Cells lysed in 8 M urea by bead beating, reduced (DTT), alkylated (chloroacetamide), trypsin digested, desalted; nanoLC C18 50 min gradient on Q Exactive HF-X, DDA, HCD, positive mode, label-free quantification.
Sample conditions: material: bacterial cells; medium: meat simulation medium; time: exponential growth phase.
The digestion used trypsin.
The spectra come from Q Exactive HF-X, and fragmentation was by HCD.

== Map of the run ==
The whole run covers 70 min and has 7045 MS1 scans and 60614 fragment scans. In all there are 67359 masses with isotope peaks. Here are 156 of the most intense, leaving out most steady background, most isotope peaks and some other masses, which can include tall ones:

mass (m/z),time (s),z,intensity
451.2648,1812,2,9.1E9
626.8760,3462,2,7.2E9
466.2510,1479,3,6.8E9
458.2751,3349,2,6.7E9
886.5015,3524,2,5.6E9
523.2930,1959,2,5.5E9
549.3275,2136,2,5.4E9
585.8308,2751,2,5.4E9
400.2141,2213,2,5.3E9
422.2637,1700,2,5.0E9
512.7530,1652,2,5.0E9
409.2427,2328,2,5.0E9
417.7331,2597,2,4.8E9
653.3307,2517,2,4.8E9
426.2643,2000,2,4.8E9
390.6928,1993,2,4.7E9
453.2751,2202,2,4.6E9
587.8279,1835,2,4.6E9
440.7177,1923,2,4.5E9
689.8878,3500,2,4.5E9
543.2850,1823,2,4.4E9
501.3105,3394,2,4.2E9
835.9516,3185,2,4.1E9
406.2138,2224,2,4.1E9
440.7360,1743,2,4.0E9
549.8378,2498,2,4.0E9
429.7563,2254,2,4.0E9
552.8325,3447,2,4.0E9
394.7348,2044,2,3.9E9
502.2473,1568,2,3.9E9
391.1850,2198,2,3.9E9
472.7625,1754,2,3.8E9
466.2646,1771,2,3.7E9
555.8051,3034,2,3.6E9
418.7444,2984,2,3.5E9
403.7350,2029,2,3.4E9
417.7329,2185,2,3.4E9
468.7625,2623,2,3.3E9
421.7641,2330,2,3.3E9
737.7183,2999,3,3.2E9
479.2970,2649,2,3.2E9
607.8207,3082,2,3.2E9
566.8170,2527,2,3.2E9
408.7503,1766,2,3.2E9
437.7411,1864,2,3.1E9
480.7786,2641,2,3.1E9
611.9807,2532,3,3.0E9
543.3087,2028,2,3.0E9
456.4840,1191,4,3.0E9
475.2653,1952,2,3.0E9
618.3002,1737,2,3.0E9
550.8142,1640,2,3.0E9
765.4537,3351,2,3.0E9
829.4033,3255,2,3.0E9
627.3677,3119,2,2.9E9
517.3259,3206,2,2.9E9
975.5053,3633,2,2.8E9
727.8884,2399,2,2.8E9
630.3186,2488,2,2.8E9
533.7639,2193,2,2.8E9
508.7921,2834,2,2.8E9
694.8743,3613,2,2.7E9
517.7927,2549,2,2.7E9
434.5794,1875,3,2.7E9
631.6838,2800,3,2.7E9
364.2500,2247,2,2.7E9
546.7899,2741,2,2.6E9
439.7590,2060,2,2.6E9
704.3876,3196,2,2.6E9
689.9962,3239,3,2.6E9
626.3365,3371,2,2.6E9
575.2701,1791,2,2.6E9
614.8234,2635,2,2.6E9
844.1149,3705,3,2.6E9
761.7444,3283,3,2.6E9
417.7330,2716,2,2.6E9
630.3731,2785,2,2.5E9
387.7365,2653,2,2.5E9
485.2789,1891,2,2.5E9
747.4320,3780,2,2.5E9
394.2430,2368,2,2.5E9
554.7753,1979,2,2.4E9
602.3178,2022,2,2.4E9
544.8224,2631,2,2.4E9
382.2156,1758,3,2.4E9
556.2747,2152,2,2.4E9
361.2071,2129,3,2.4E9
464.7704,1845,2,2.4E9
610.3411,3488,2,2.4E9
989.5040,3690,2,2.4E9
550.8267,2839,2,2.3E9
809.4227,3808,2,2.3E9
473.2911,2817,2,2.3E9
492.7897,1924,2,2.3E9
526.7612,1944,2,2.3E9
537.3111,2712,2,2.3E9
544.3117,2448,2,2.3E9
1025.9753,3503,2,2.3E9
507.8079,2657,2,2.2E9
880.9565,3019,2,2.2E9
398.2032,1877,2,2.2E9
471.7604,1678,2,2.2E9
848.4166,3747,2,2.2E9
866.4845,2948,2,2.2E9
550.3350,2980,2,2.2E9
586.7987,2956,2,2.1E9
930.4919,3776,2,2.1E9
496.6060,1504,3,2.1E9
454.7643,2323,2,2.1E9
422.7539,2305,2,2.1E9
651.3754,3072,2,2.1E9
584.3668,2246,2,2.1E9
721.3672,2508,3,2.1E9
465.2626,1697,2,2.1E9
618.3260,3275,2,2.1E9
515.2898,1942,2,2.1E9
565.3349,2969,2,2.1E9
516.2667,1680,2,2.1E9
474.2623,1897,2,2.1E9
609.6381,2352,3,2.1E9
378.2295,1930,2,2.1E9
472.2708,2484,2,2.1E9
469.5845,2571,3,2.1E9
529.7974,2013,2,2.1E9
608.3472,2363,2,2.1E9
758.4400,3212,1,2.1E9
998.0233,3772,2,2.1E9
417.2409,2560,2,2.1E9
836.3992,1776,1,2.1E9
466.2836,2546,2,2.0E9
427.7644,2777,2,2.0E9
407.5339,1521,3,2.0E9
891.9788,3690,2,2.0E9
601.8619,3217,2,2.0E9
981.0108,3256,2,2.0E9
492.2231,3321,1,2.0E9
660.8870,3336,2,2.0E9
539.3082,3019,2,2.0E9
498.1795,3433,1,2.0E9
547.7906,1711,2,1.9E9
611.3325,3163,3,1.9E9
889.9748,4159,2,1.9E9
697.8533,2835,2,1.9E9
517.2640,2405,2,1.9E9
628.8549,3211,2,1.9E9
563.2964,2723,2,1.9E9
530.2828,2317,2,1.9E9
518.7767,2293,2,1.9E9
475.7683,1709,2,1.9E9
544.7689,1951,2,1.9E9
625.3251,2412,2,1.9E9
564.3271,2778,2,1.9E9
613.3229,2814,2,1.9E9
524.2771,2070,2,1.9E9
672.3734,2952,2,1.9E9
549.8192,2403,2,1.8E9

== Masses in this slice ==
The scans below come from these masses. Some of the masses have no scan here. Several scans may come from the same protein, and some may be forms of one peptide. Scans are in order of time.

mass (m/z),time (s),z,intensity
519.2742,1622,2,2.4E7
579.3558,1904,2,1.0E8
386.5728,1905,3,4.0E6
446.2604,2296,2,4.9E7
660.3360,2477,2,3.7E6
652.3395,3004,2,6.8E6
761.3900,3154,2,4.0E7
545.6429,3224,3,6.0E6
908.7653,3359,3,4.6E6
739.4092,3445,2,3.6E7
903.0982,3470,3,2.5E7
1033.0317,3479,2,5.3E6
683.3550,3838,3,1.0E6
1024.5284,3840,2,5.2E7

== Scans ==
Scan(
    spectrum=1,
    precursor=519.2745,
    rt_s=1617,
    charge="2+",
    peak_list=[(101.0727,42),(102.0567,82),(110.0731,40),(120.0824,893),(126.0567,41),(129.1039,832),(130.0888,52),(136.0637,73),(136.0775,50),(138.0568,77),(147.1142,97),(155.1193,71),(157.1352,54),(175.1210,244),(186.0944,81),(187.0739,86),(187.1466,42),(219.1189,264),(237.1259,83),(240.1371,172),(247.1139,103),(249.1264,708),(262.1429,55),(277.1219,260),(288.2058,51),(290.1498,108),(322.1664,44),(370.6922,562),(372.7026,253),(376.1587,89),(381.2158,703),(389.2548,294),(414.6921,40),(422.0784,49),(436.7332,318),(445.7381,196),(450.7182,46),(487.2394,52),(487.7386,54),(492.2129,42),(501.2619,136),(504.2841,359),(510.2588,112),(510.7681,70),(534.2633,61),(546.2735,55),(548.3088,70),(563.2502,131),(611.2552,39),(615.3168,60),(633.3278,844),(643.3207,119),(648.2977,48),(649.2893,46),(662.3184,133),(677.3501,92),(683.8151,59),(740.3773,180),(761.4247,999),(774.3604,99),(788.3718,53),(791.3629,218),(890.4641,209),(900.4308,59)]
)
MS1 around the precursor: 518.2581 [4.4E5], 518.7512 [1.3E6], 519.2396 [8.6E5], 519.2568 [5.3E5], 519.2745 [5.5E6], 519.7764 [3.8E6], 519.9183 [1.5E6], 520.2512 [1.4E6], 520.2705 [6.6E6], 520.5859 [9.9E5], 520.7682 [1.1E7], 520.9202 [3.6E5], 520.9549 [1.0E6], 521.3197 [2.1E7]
Peak identities: 175.1210: y1 +R; 288.2058: y2 +L; 389.2548: y3 +T; 504.2841: y4 +D; 633.3278: y5 +E; 761.4247: y6 +K; 381.2158: y6++; 890.4641: y7 +E; 445.7381: y7++; 277.1219: b2 +FE; 534.2633: b4 +KE; 649.2893: b5 +D; 615.3168: y5-H2O; 372.7026: y6-NH3++; 436.7332: y7-H2O++; 249.1264: a2; 102.0567: E immonium; 120.0824: F immonium
Top hit: FEKEDTLR
ID confidence: 0.99
Protein: Hydrolase (KIJ12_08305, A0A9Q3SWN5)
Probable second peptide in the scan: M[+15.9949]VEVASDDR/2 at m/z 519.24, with 247.1139: b2; 290.1498: y2; 376.1587: b3; 492.2129: y4; 563.2502: y5; 662.3184: y6; 791.3629: y7

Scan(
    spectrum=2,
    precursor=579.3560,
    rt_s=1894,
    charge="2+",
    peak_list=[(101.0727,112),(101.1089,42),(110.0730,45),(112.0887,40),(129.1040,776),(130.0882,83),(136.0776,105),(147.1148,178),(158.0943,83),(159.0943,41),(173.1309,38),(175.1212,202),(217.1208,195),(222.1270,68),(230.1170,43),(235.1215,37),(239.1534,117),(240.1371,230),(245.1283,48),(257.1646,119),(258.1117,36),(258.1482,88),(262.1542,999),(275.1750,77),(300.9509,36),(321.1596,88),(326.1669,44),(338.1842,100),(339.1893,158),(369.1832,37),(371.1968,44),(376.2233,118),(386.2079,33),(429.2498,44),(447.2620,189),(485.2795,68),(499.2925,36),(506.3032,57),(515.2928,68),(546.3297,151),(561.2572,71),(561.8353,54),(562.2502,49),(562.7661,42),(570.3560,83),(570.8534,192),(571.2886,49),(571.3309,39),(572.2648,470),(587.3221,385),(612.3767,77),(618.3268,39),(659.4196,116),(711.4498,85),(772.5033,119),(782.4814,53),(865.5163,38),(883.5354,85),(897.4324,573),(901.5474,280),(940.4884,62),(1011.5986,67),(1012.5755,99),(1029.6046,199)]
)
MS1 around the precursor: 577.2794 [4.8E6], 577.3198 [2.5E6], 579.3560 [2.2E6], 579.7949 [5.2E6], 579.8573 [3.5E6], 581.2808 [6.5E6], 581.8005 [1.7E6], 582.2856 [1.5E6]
Peak identities: 147.1148: y1 +K; 275.1750: y2 +Q; 376.2233: y3 +T; 447.2620: y4 +A; 546.3297: y5 +V; 659.4196: y6 +L; 772.5033: y7 +L; 901.5474: y8 +E; 1029.6046: y9 +Q; 257.1646: b2 +KQ; 386.2079: b3 +E; 499.2925: b4 +L; 612.3767: b5 +L; 711.4498: b6 +V; 782.4814: b7 +A; 883.5354: b8 +T; 1011.5986: b9 +Q; 506.3032: b9++; 129.1040: y1-H2O; 130.0882: y1-NH3; 258.1482: y2-NH3; 429.2498: y4-H2O; 1012.5755: y9-NH3; 239.1534: b2-H2O; 240.1371: b2-NH3; 369.1832: b3-NH3; 865.5163: b8-H2O; 101.1089: a1; 570.3560: prec-H2O++; 371.1968: QEL internal; 101.0727: Q immonium
Top hit: KQELLVATQK
ID confidence: 0.99
Protein: Hydrolase (KIJ12_08305, A0A9Q3SWN5)

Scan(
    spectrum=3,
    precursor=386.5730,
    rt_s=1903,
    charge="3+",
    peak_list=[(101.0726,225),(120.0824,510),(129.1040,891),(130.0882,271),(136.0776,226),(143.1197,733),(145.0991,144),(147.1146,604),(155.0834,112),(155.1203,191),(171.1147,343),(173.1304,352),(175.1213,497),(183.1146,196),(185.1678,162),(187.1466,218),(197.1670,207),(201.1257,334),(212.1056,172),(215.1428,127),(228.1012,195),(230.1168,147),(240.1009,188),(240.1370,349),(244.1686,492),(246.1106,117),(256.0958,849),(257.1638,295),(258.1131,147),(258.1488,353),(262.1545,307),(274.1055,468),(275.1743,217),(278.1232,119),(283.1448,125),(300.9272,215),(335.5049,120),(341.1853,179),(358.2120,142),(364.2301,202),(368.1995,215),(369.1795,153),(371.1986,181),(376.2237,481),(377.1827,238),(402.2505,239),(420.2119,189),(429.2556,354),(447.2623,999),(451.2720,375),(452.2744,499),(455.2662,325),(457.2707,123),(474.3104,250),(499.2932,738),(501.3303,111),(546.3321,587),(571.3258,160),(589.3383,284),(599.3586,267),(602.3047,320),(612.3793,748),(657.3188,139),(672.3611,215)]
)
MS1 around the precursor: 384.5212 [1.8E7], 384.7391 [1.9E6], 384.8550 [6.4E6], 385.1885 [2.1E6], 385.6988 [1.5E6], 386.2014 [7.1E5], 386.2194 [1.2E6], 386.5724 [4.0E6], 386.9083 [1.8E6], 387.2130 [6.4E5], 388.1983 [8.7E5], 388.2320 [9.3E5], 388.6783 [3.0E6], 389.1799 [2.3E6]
The same neutral mass as scan 2, at another charge and at about the same time. The peaks in common include scan 2's b2, b4, b5, y1, y2, y3, y4 and y5.
Peak identities: 147.1146: y1 +K; 275.1743: y2 +Q; 376.2237: y3 +T; 447.2623: y4 +A; 546.3321: y5 +V; 451.2720: y8++ +ELL; 257.1638: b2 +KQ; 499.2932: b4 +EL; 612.3793: b5 +L; 129.1040: y1-H2O; 130.0882: y1-NH3; 258.1488: y2-NH3; 429.2556: y4-H2O; 240.1370: b2-NH3; 120.0824: b2-H2O++; 368.1995: b3-H2O; 369.1795: b3-NH3; 358.2120: a3; 371.1986: QEL internal; 101.0726: Q immonium
Top hit: KQELLVATQK
ID confidence: 0.99
Protein: Hydrolase (KIJ12_08305, A0A9Q3SWN5)

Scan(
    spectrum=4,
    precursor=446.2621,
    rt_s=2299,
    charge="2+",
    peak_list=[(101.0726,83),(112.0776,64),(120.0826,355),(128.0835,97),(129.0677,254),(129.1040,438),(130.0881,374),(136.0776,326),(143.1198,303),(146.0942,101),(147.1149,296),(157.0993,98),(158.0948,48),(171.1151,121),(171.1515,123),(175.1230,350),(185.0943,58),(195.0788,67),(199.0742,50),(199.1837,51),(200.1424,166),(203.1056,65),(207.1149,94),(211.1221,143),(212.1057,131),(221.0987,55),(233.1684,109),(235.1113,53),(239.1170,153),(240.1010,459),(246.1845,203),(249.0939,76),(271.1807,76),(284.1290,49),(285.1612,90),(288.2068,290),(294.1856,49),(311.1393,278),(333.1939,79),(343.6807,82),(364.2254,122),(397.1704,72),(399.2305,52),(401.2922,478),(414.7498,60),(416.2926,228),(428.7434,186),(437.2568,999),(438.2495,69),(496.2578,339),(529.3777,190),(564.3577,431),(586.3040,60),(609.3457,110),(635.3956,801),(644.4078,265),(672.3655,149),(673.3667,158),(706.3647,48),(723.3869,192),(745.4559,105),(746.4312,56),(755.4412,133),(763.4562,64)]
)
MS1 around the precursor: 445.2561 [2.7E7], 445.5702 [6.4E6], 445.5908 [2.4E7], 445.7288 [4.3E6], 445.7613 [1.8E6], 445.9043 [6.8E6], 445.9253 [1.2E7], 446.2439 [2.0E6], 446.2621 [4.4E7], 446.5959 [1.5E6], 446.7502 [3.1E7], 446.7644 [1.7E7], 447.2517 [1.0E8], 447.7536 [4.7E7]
Peak identities: 175.1230: y1 +R; 288.2068: y2 +L; 401.2922: y3 +L; 564.3577: y4 +Y; 635.3956: y5 +A; 763.4562: y6 +Q; 158.0948: y1-NH3; 271.1807: y2-NH3; 746.4312: y6-NH3; 239.1170: b2-H2O; 240.1010: b2-NH3; 311.1393: b3-NH3; 586.3040: b5-H2O; 101.0726: a1; 437.2568: prec-H2O++; 136.0776: Y immonium
Top hit: QQAYLLR
ID confidence: 0.99
Protein: Hydrolase (KIJ12_08305, A0A9Q3SWN5)
Probable second peptide in the scan: M[+15.9949]TDLGIVK/2 at m/z 446.75, with 147.1149: y1; 246.1845: y2; 249.0939: b2; 416.2926: y4; 529.3777: y5; 644.4078: y6; 745.4559: y7

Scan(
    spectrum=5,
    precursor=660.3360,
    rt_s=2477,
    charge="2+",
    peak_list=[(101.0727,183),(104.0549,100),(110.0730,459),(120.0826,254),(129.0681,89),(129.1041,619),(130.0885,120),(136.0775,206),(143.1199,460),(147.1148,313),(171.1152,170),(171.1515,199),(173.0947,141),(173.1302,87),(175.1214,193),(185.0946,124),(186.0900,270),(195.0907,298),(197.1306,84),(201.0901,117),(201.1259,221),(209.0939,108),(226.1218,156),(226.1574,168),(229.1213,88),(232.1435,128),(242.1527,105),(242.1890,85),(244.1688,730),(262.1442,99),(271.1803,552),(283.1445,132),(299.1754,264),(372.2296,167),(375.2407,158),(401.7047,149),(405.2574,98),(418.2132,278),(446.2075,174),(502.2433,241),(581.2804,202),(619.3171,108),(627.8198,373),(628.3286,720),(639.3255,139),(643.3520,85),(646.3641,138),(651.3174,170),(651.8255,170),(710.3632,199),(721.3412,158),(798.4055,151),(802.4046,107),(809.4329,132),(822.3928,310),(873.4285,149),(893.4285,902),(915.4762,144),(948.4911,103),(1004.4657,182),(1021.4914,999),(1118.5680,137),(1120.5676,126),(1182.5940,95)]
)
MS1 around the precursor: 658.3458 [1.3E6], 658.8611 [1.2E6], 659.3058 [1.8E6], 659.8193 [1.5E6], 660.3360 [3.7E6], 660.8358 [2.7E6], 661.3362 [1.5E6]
Peak identities: 147.1148: y1 +K; 262.1442: y2 +D; 1182.5940: y10; 195.0907: b2 +HG; 130.0885: y1-NH3; 628.3286: prec-CH4SO++; 651.3174: prec-H2O++; 104.0549: M immonium; 110.0730: H immonium; 120.0826: F immonium
Top hit: HGQTIFNM[+15.9949]LDK
ID confidence: 0.60
Also possible: none of these, 0.40
Protein: Histidine phosphatase family protein (C122C_0864, A0A9Q3XTD8), if the peptide is right

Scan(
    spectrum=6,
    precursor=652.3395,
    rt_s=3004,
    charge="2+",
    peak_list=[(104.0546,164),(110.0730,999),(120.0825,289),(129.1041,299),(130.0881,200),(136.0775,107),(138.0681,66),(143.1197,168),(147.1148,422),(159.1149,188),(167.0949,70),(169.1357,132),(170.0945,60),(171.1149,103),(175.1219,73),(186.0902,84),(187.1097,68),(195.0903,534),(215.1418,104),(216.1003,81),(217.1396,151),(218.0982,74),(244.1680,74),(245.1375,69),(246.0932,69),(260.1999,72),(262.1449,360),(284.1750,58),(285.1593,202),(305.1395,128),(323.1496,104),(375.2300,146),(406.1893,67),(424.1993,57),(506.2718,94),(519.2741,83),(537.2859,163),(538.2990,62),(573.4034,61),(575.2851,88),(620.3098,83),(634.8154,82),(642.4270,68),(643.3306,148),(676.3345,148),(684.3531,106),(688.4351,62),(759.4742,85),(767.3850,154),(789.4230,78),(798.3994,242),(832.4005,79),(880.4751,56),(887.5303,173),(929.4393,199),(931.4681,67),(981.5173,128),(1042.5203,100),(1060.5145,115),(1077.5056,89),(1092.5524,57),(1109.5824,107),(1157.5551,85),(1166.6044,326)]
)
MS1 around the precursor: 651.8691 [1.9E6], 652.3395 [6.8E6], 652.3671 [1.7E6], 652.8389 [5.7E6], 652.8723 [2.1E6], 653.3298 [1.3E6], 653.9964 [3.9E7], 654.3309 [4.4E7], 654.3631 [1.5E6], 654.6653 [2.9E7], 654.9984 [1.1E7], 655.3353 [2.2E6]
Peak identities: 147.1148: y1 +K; 262.1449: y2 +D; 375.2300: y3 +L; 506.2718: y4 +M; 620.3098: y5 +N; 767.3850: y6 +F; 880.4751: y7 +I; 981.5173: y8 +T; 1109.5824: y9 +Q; 1166.6044: y10 +G; 195.0903: b2 +HG; 323.1496: b3 +Q; 424.1993: b4 +T; 537.2859: b5 +I; 684.3531: b6 +F; 798.3994: b7 +N; 929.4393: b8 +M; 1042.5203: b9 +L; 1157.5551: b10 +D; 129.1041: y1-H2O; 130.0881: y1-NH3; 1092.5524: y9-NH3; 575.2851: y10-NH3++; 305.1395: b3-H2O; 406.1893: b4-H2O; 519.2741: b5-H2O; 167.0949: a2; 643.3306: prec-H2O++; 186.0902: GQ internal; 215.1418: TI internal; 218.0982: NM-CO internal; 246.0932: NM internal; 104.0546: M immonium; 110.0730: H immonium; 120.0825: F immonium
Top hit: HGQTIFNMLDK
ID confidence: 0.90
Protein: Histidine phosphatase family protein (C122C_0864, A0A9Q3XTD8)

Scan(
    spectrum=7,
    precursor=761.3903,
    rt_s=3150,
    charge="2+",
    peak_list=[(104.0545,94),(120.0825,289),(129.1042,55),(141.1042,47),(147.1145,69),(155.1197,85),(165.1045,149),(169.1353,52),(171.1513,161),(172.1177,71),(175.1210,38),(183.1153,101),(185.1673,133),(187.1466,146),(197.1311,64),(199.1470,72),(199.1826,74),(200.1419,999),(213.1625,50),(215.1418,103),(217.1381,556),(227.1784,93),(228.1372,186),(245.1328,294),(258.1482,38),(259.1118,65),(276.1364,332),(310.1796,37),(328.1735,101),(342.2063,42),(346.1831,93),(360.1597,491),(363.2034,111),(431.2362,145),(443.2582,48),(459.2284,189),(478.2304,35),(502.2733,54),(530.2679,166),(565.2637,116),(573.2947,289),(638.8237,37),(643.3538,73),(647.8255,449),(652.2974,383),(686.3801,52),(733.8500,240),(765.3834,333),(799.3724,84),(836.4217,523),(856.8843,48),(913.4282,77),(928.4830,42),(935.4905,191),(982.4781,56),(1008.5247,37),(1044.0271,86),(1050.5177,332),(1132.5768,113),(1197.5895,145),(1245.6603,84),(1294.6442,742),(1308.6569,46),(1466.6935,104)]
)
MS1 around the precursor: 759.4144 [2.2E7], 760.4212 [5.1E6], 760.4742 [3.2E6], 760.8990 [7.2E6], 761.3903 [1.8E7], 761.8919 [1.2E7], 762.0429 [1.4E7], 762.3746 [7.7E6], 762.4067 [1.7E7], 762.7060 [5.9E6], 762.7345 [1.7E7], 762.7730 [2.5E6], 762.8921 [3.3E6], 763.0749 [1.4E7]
Peak identities: 175.1210: y1 +R; 363.2034: y3 +TS; 478.2304: y4 +D; 565.2637: y5 +S; 652.2974: y6 +S; 765.3834: y7 +L; 836.4217: y8 +A; 935.4905: y9 +V; 1050.5177: y10 +D; 1197.5895: y11 +F; 1294.6442: y12 +P; 647.8255: y12++; 228.1372: b2 +NI; 638.8237: y12-H2O++; 200.1419: a2; 217.1381: PF-CO internal; 245.1328: PF internal; 360.1597: PFD internal; 459.2284: PFDV internal; 530.2679: PFDVA internal; 643.3538: PFDVAL internal; 120.0825: F immonium
Top hit: NIPFDVALSSDTSR
ID confidence: 0.99
Protein: Histidine phosphatase family protein (C122C_0864, A0A9Q3XTD8)

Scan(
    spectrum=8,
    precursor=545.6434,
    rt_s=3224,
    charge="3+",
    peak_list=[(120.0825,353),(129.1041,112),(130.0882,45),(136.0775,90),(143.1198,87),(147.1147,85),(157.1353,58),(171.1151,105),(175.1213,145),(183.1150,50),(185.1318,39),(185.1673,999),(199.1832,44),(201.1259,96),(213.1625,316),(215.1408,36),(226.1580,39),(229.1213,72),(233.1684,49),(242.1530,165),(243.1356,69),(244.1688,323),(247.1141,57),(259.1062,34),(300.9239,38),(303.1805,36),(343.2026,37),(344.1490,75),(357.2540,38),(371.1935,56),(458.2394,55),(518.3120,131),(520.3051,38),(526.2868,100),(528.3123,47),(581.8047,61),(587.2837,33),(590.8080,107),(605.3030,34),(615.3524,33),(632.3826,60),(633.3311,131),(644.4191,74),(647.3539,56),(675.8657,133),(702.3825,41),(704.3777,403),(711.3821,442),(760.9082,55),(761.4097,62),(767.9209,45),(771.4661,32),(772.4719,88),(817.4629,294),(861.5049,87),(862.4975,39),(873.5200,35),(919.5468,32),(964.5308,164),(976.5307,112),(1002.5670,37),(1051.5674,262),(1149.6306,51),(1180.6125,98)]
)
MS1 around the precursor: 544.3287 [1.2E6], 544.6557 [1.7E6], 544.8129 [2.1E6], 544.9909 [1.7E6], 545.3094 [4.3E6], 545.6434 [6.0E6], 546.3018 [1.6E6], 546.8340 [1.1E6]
Peak identities: 175.1213: y1 +R; 518.3120: y4 +NTK; 704.3777: y6 +AD; 817.4629: y7 +L; 964.5308: y8 +F; 1051.5674: y9 +S; 526.2868: y9++; 1180.6125: y10 +E; 590.8080: y10++; 647.3539: y11++ +L; 675.8657: y12++ +G; 711.3821: y13++ +A; 767.9209: y14++ +I; 213.1625: b2 +VI; 581.8047: y10-H2O++; 702.3825: y13-H2O++; 185.1673: a2; 143.1198: GL-CO internal; 157.1353: IA-CO internal; 171.1151: GL internal; 185.1318: IA internal; 215.1408: LE-CO internal; 242.1530: IAG internal; 243.1356: LE internal; 120.0825: F immonium
Top hit: VIAGLESFLADNTKR via the M+1 peak
ID confidence: 0.99
Protein: Hydrolase (KIJ12_08305, A0A9Q3SWN5)

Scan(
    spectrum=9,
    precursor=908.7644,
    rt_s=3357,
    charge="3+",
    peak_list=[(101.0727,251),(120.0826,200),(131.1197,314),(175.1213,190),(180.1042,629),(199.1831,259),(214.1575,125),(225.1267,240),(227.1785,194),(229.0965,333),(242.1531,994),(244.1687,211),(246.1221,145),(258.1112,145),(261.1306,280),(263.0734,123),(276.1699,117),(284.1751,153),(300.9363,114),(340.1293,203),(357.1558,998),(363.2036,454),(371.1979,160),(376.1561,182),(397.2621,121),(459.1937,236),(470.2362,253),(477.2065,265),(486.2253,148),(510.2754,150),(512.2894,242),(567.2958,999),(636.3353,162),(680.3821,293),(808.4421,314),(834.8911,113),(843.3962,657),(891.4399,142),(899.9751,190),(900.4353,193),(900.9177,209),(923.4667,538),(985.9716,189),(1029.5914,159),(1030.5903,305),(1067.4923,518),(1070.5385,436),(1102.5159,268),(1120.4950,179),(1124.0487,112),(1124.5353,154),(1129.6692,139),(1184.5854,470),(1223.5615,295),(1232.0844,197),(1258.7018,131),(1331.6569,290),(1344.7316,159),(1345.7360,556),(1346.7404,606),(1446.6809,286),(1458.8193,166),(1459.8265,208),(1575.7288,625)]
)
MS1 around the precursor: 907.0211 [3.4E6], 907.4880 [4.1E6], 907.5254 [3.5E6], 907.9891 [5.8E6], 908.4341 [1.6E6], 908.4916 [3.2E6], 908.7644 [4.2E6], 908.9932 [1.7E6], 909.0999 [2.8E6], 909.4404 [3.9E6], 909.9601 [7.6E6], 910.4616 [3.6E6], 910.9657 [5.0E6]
Peak identities: 175.1213: y1 +R; 636.3353: y4 +FWQ; 1223.5615: y10; 843.3962: y14++; 985.9716: y17++ +AVD; 1067.4923: y18++ +Y; 1124.0487: y19++ +I; 1232.0844: y21++ +DT; 261.1306: b2 +IM[+15.9949]; 376.1561: b3 +D; 477.2065: b4 +T; 923.4667: b8; 900.9177: b16++; 459.1937: b4-H2O; 834.8911: b15-H2O++; 101.0727: Q immonium; 120.0826: F immonium
Top hit: IM[+15.9949]DTIYAVDPDHLGENATDFWQR via the M+1 peak
ID confidence: 0.99
Protein: Histidine phosphatase family protein (C122C_0864, A0A9Q3XTD8)

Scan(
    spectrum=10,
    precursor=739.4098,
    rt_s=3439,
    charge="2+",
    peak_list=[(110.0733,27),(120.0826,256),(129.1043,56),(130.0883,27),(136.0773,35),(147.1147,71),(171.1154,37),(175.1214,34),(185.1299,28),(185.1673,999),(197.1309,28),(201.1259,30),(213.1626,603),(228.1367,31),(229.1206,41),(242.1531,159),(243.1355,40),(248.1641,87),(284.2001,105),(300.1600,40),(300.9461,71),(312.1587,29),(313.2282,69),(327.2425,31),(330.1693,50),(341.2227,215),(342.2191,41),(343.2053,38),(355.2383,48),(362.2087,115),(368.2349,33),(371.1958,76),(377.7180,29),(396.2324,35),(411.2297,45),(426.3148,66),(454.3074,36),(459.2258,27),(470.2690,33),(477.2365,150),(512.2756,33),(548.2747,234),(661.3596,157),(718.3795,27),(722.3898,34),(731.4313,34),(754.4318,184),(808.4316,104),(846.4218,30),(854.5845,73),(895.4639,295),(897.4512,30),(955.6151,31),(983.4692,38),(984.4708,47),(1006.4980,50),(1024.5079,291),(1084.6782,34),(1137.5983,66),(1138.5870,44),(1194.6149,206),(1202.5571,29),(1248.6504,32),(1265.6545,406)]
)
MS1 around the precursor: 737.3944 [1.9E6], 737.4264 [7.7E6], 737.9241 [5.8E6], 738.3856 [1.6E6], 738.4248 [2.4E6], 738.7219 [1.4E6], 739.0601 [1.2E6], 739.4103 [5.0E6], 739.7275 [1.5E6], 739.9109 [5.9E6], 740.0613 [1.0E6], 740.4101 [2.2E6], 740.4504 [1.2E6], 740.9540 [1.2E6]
Peak identities: 147.1147: y1 +K; 248.1641: y2 +T; 362.2087: y3 +N; 477.2365: y4 +D; 548.2747: y5 +A; 661.3596: y6 +L; 808.4316: y7 +F; 895.4639: y8 +S; 1024.5079: y9 +E; 1137.5983: y10 +L; 1194.6149: y11 +G; 1265.6545: y12 +A; 213.1626: b2 +VI; 284.2001: b3 +A; 341.2227: b4 +G; 454.3074: b5 +L; 129.1043: y1-H2O; 130.0883: y1-NH3; 459.2258: y4-H2O; 1006.4980: y9-H2O; 185.1673: a2; 313.2282: a4; 426.3148: a5; 171.1154: GL internal; 185.1299: IA internal; 242.1531: IAG internal; 243.1355: LE internal; 300.1600: GLE internal; 312.1587: LES-H2O internal; 330.1693: LES internal; 355.2383: IAGL internal; 371.1958: AGLE internal; 120.0826: F immonium
Top hit: VIAGLESFLADNTK
ID confidence: 0.99
Protein: Hydrolase (KIJ12_08305, A0A9Q3SWN5)

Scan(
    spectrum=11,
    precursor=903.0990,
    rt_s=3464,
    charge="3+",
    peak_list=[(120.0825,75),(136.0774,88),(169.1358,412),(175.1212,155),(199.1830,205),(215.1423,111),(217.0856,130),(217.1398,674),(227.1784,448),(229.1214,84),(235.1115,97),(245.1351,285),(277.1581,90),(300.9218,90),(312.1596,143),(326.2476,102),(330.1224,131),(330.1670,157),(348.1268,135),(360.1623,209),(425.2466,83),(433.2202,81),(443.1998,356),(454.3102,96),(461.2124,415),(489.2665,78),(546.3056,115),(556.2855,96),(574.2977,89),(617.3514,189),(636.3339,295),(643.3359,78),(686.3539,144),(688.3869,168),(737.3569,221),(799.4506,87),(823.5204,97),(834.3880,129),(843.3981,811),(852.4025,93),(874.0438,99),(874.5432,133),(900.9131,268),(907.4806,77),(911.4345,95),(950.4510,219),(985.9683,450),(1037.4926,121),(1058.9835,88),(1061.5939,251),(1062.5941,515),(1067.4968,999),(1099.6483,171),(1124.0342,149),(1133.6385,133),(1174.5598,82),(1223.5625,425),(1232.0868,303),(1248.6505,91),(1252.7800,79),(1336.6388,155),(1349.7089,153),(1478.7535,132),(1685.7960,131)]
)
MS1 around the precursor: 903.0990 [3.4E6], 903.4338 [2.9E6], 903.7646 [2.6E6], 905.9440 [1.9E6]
Peak identities: 175.1212: y1 +R; 489.2665: y3 +WQ; 636.3339: y4 +F; 852.4025: y6 +TD; 1037.4926: y8 +NA; 1223.5625: y10 +GE; 1336.6388: y11 +L; 1685.7960: y14 +PDH; 843.3981: y14++; 900.9131: y15++ +D; 950.4510: y16++ +V; 985.9683: y17++ +A; 1067.4968: y18++ +Y; 1124.0342: y19++ +I; 1174.5598: y20++ +T; 1232.0868: y21++ +D; 245.1351: b2 +IM; 360.1623: b3 +D; 461.2124: b4 +T; 574.2977: b5 +I; 737.3569: b6 +Y; 907.4806: b8 +AV; 834.3880: y6-H2O; 1058.9835: y18-NH3++; 443.1998: b4-H2O; 556.2855: b5-H2O; 217.1398: a2; 433.2202: a4; 546.3056: a5; 215.1423: TI internal; 217.0856: DT internal; 235.1115: YA internal; 277.1581: IY internal; 312.1596: VDP internal; 348.1268: MDT internal; 120.0825: F immonium; 136.0774: Y immonium
Top hit: IMDTIYAVDPDHLGENATDFWQR
ID confidence: 0.99
Protein: Histidine phosphatase family protein (C122C_0864, A0A9Q3XTD8)

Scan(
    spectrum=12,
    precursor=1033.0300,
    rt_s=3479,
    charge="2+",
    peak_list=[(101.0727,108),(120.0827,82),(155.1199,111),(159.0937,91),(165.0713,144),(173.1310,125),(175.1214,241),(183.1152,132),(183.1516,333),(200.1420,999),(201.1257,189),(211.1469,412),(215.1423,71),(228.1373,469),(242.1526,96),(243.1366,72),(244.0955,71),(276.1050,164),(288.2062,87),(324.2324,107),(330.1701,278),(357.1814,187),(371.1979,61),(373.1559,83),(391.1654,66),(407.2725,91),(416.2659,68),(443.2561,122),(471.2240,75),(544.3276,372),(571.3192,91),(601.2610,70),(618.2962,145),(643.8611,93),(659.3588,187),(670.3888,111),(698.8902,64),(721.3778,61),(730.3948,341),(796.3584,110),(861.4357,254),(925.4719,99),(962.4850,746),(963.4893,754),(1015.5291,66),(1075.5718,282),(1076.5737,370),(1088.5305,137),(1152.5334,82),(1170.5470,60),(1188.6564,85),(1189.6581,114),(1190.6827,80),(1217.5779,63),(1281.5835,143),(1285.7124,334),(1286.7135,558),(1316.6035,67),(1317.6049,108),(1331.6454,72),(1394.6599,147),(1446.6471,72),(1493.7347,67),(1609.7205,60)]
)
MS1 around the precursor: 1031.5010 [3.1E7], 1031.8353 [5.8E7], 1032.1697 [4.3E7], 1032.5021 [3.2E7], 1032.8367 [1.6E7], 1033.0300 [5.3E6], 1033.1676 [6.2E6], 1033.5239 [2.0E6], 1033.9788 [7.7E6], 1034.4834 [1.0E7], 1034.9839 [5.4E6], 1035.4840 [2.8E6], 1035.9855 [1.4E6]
Peak identities: 796.3584: y7; 1152.5334: y10 +DQL; 1281.5835: y11 +E; 1394.6599: y12 +I; 1493.7347: y13 +V; 201.1257: b2 +SL; 330.1701: b3 +E; 443.2561: b4 +L; 571.3192: b5 +Q; 670.3888: b6 +V; 1088.5305: y10-CH4SO; 1217.5779: y11-CH4SO; 183.1152: b2-H2O; 173.1310: a2; 101.0727: Q immonium
Top hit: SLELQVIEDQLSEM[+15.9949]ATNK via the M+1 peak
ID confidence: 0.90
Protein: Hydrolase (KIJ12_08305, A0A9Q3SWN5)

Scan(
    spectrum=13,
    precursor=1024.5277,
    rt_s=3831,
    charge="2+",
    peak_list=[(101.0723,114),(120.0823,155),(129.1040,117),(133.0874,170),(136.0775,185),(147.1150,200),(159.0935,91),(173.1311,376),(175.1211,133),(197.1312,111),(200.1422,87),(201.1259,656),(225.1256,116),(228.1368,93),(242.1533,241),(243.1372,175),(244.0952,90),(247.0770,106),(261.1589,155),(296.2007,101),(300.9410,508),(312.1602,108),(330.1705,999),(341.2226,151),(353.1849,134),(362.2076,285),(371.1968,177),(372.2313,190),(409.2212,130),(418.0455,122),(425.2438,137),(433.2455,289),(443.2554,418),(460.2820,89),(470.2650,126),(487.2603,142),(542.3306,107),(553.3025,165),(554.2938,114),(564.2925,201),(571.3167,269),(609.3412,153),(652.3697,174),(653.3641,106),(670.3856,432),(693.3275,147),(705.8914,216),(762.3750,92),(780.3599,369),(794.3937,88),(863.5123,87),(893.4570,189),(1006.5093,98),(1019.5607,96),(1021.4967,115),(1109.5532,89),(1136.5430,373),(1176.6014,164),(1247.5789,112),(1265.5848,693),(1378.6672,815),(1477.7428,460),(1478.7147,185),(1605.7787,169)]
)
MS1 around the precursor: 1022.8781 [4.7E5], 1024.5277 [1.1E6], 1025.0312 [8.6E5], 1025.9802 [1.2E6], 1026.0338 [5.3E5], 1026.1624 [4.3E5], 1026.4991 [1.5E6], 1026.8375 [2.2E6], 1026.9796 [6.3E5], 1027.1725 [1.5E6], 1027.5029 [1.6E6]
Peak identities: 147.1150: y1 +K; 261.1589: y2 +N; 362.2076: y3 +T; 433.2455: y4 +A; 564.2925: y5 +M; 693.3275: y6 +E; 780.3599: y7 +S; 893.4570: y8 +L; 1136.5430: y10 +DQ; 1265.5848: y11 +E; 1378.6672: y12 +I; 1477.7428: y13 +V; 201.1259: b2 +SL; 330.1705: b3 +E; 443.2554: b4 +L; 571.3167: b5 +Q; 670.3856: b6 +V; 129.1040: y1-H2O; 1247.5789: y11-H2O; 794.3937: y14-H2O++; 312.1602: b3-H2O; 425.2438: b4-H2O; 553.3025: b5-H2O; 554.2938: b5-NH3; 652.3697: b6-H2O; 653.3641: b6-NH3; 173.1311: a2; 200.1422: QV-CO internal; 225.1256: LE-H2O internal; 228.1368: QV internal; 242.1533: LQ internal; 243.1372: LE internal; 244.0952: DQ internal; 341.2226: LQV internal; 353.1849: ELQ-H2O internal; 371.1968: ELQ internal; 470.2650: ELQV internal; 101.0723: Q immonium
Top hit: SLELQVIEDQLSEMATNK
ID confidence: 0.99
Protein: Hydrolase (KIJ12_08305, A0A9Q3SWN5)

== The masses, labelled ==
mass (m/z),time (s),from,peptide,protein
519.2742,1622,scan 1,FEKEDTLR,Hydrolase (A0A9Q3SWN5)
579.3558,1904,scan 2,KQELLVATQK,Hydrolase (A0A9Q3SWN5)
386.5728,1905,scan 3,KQELLVATQK,Hydrolase (A0A9Q3SWN5)
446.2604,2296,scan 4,QQAYLLR,Hydrolase (A0A9Q3SWN5)
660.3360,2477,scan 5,HGQTIFNM[+15.9949]LDK (uncertain),"Histidine phosphatase family protein (A0A9Q3XTD8), if the peptide is right"
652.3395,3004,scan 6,HGQTIFNMLDK,Histidine phosphatase family protein (A0A9Q3XTD8)
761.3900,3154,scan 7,NIPFDVALSSDTSR,Histidine phosphatase family protein (A0A9Q3XTD8)
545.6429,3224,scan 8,VIAGLESFLADNTKR via the M+1 peak,Hydrolase (A0A9Q3SWN5)
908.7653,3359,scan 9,IM[+15.9949]DTIYAVDPDHLGENATDFWQR via the M+1 peak,Histidine phosphatase family protein (A0A9Q3XTD8)
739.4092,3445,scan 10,VIAGLESFLADNTK,Hydrolase (A0A9Q3SWN5)
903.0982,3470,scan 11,IMDTIYAVDPDHLGENATDFWQR,Histidine phosphatase family protein (A0A9Q3XTD8)
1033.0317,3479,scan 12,SLELQVIEDQLSEM[+15.9949]ATNK via the M+1 peak,Hydrolase (A0A9Q3SWN5)
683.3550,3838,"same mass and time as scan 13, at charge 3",SLELQVIEDQLSEMATNK,Hydrolase (A0A9Q3SWN5)
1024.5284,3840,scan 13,SLELQVIEDQLSEMATNK,Hydrolase (A0A9Q3SWN5)

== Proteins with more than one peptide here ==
- Scans 1, 2, 3, 4, 8, 10, 12 and 13: 6 peptides of Hydrolase (KIJ12_08305, A0A9Q3SWN5). These scans cover residues 163-195, 213-222 and 234-248 of its 283 residues.
- Scans 6, 7, 9 and 11: 3 peptides of Histidine phosphatase family protein (C122C_0864, A0A9Q3XTD8). These scans cover residues 8-18, 44-57 and 125-147 of its 218 residues. Scan 5 may belong here too.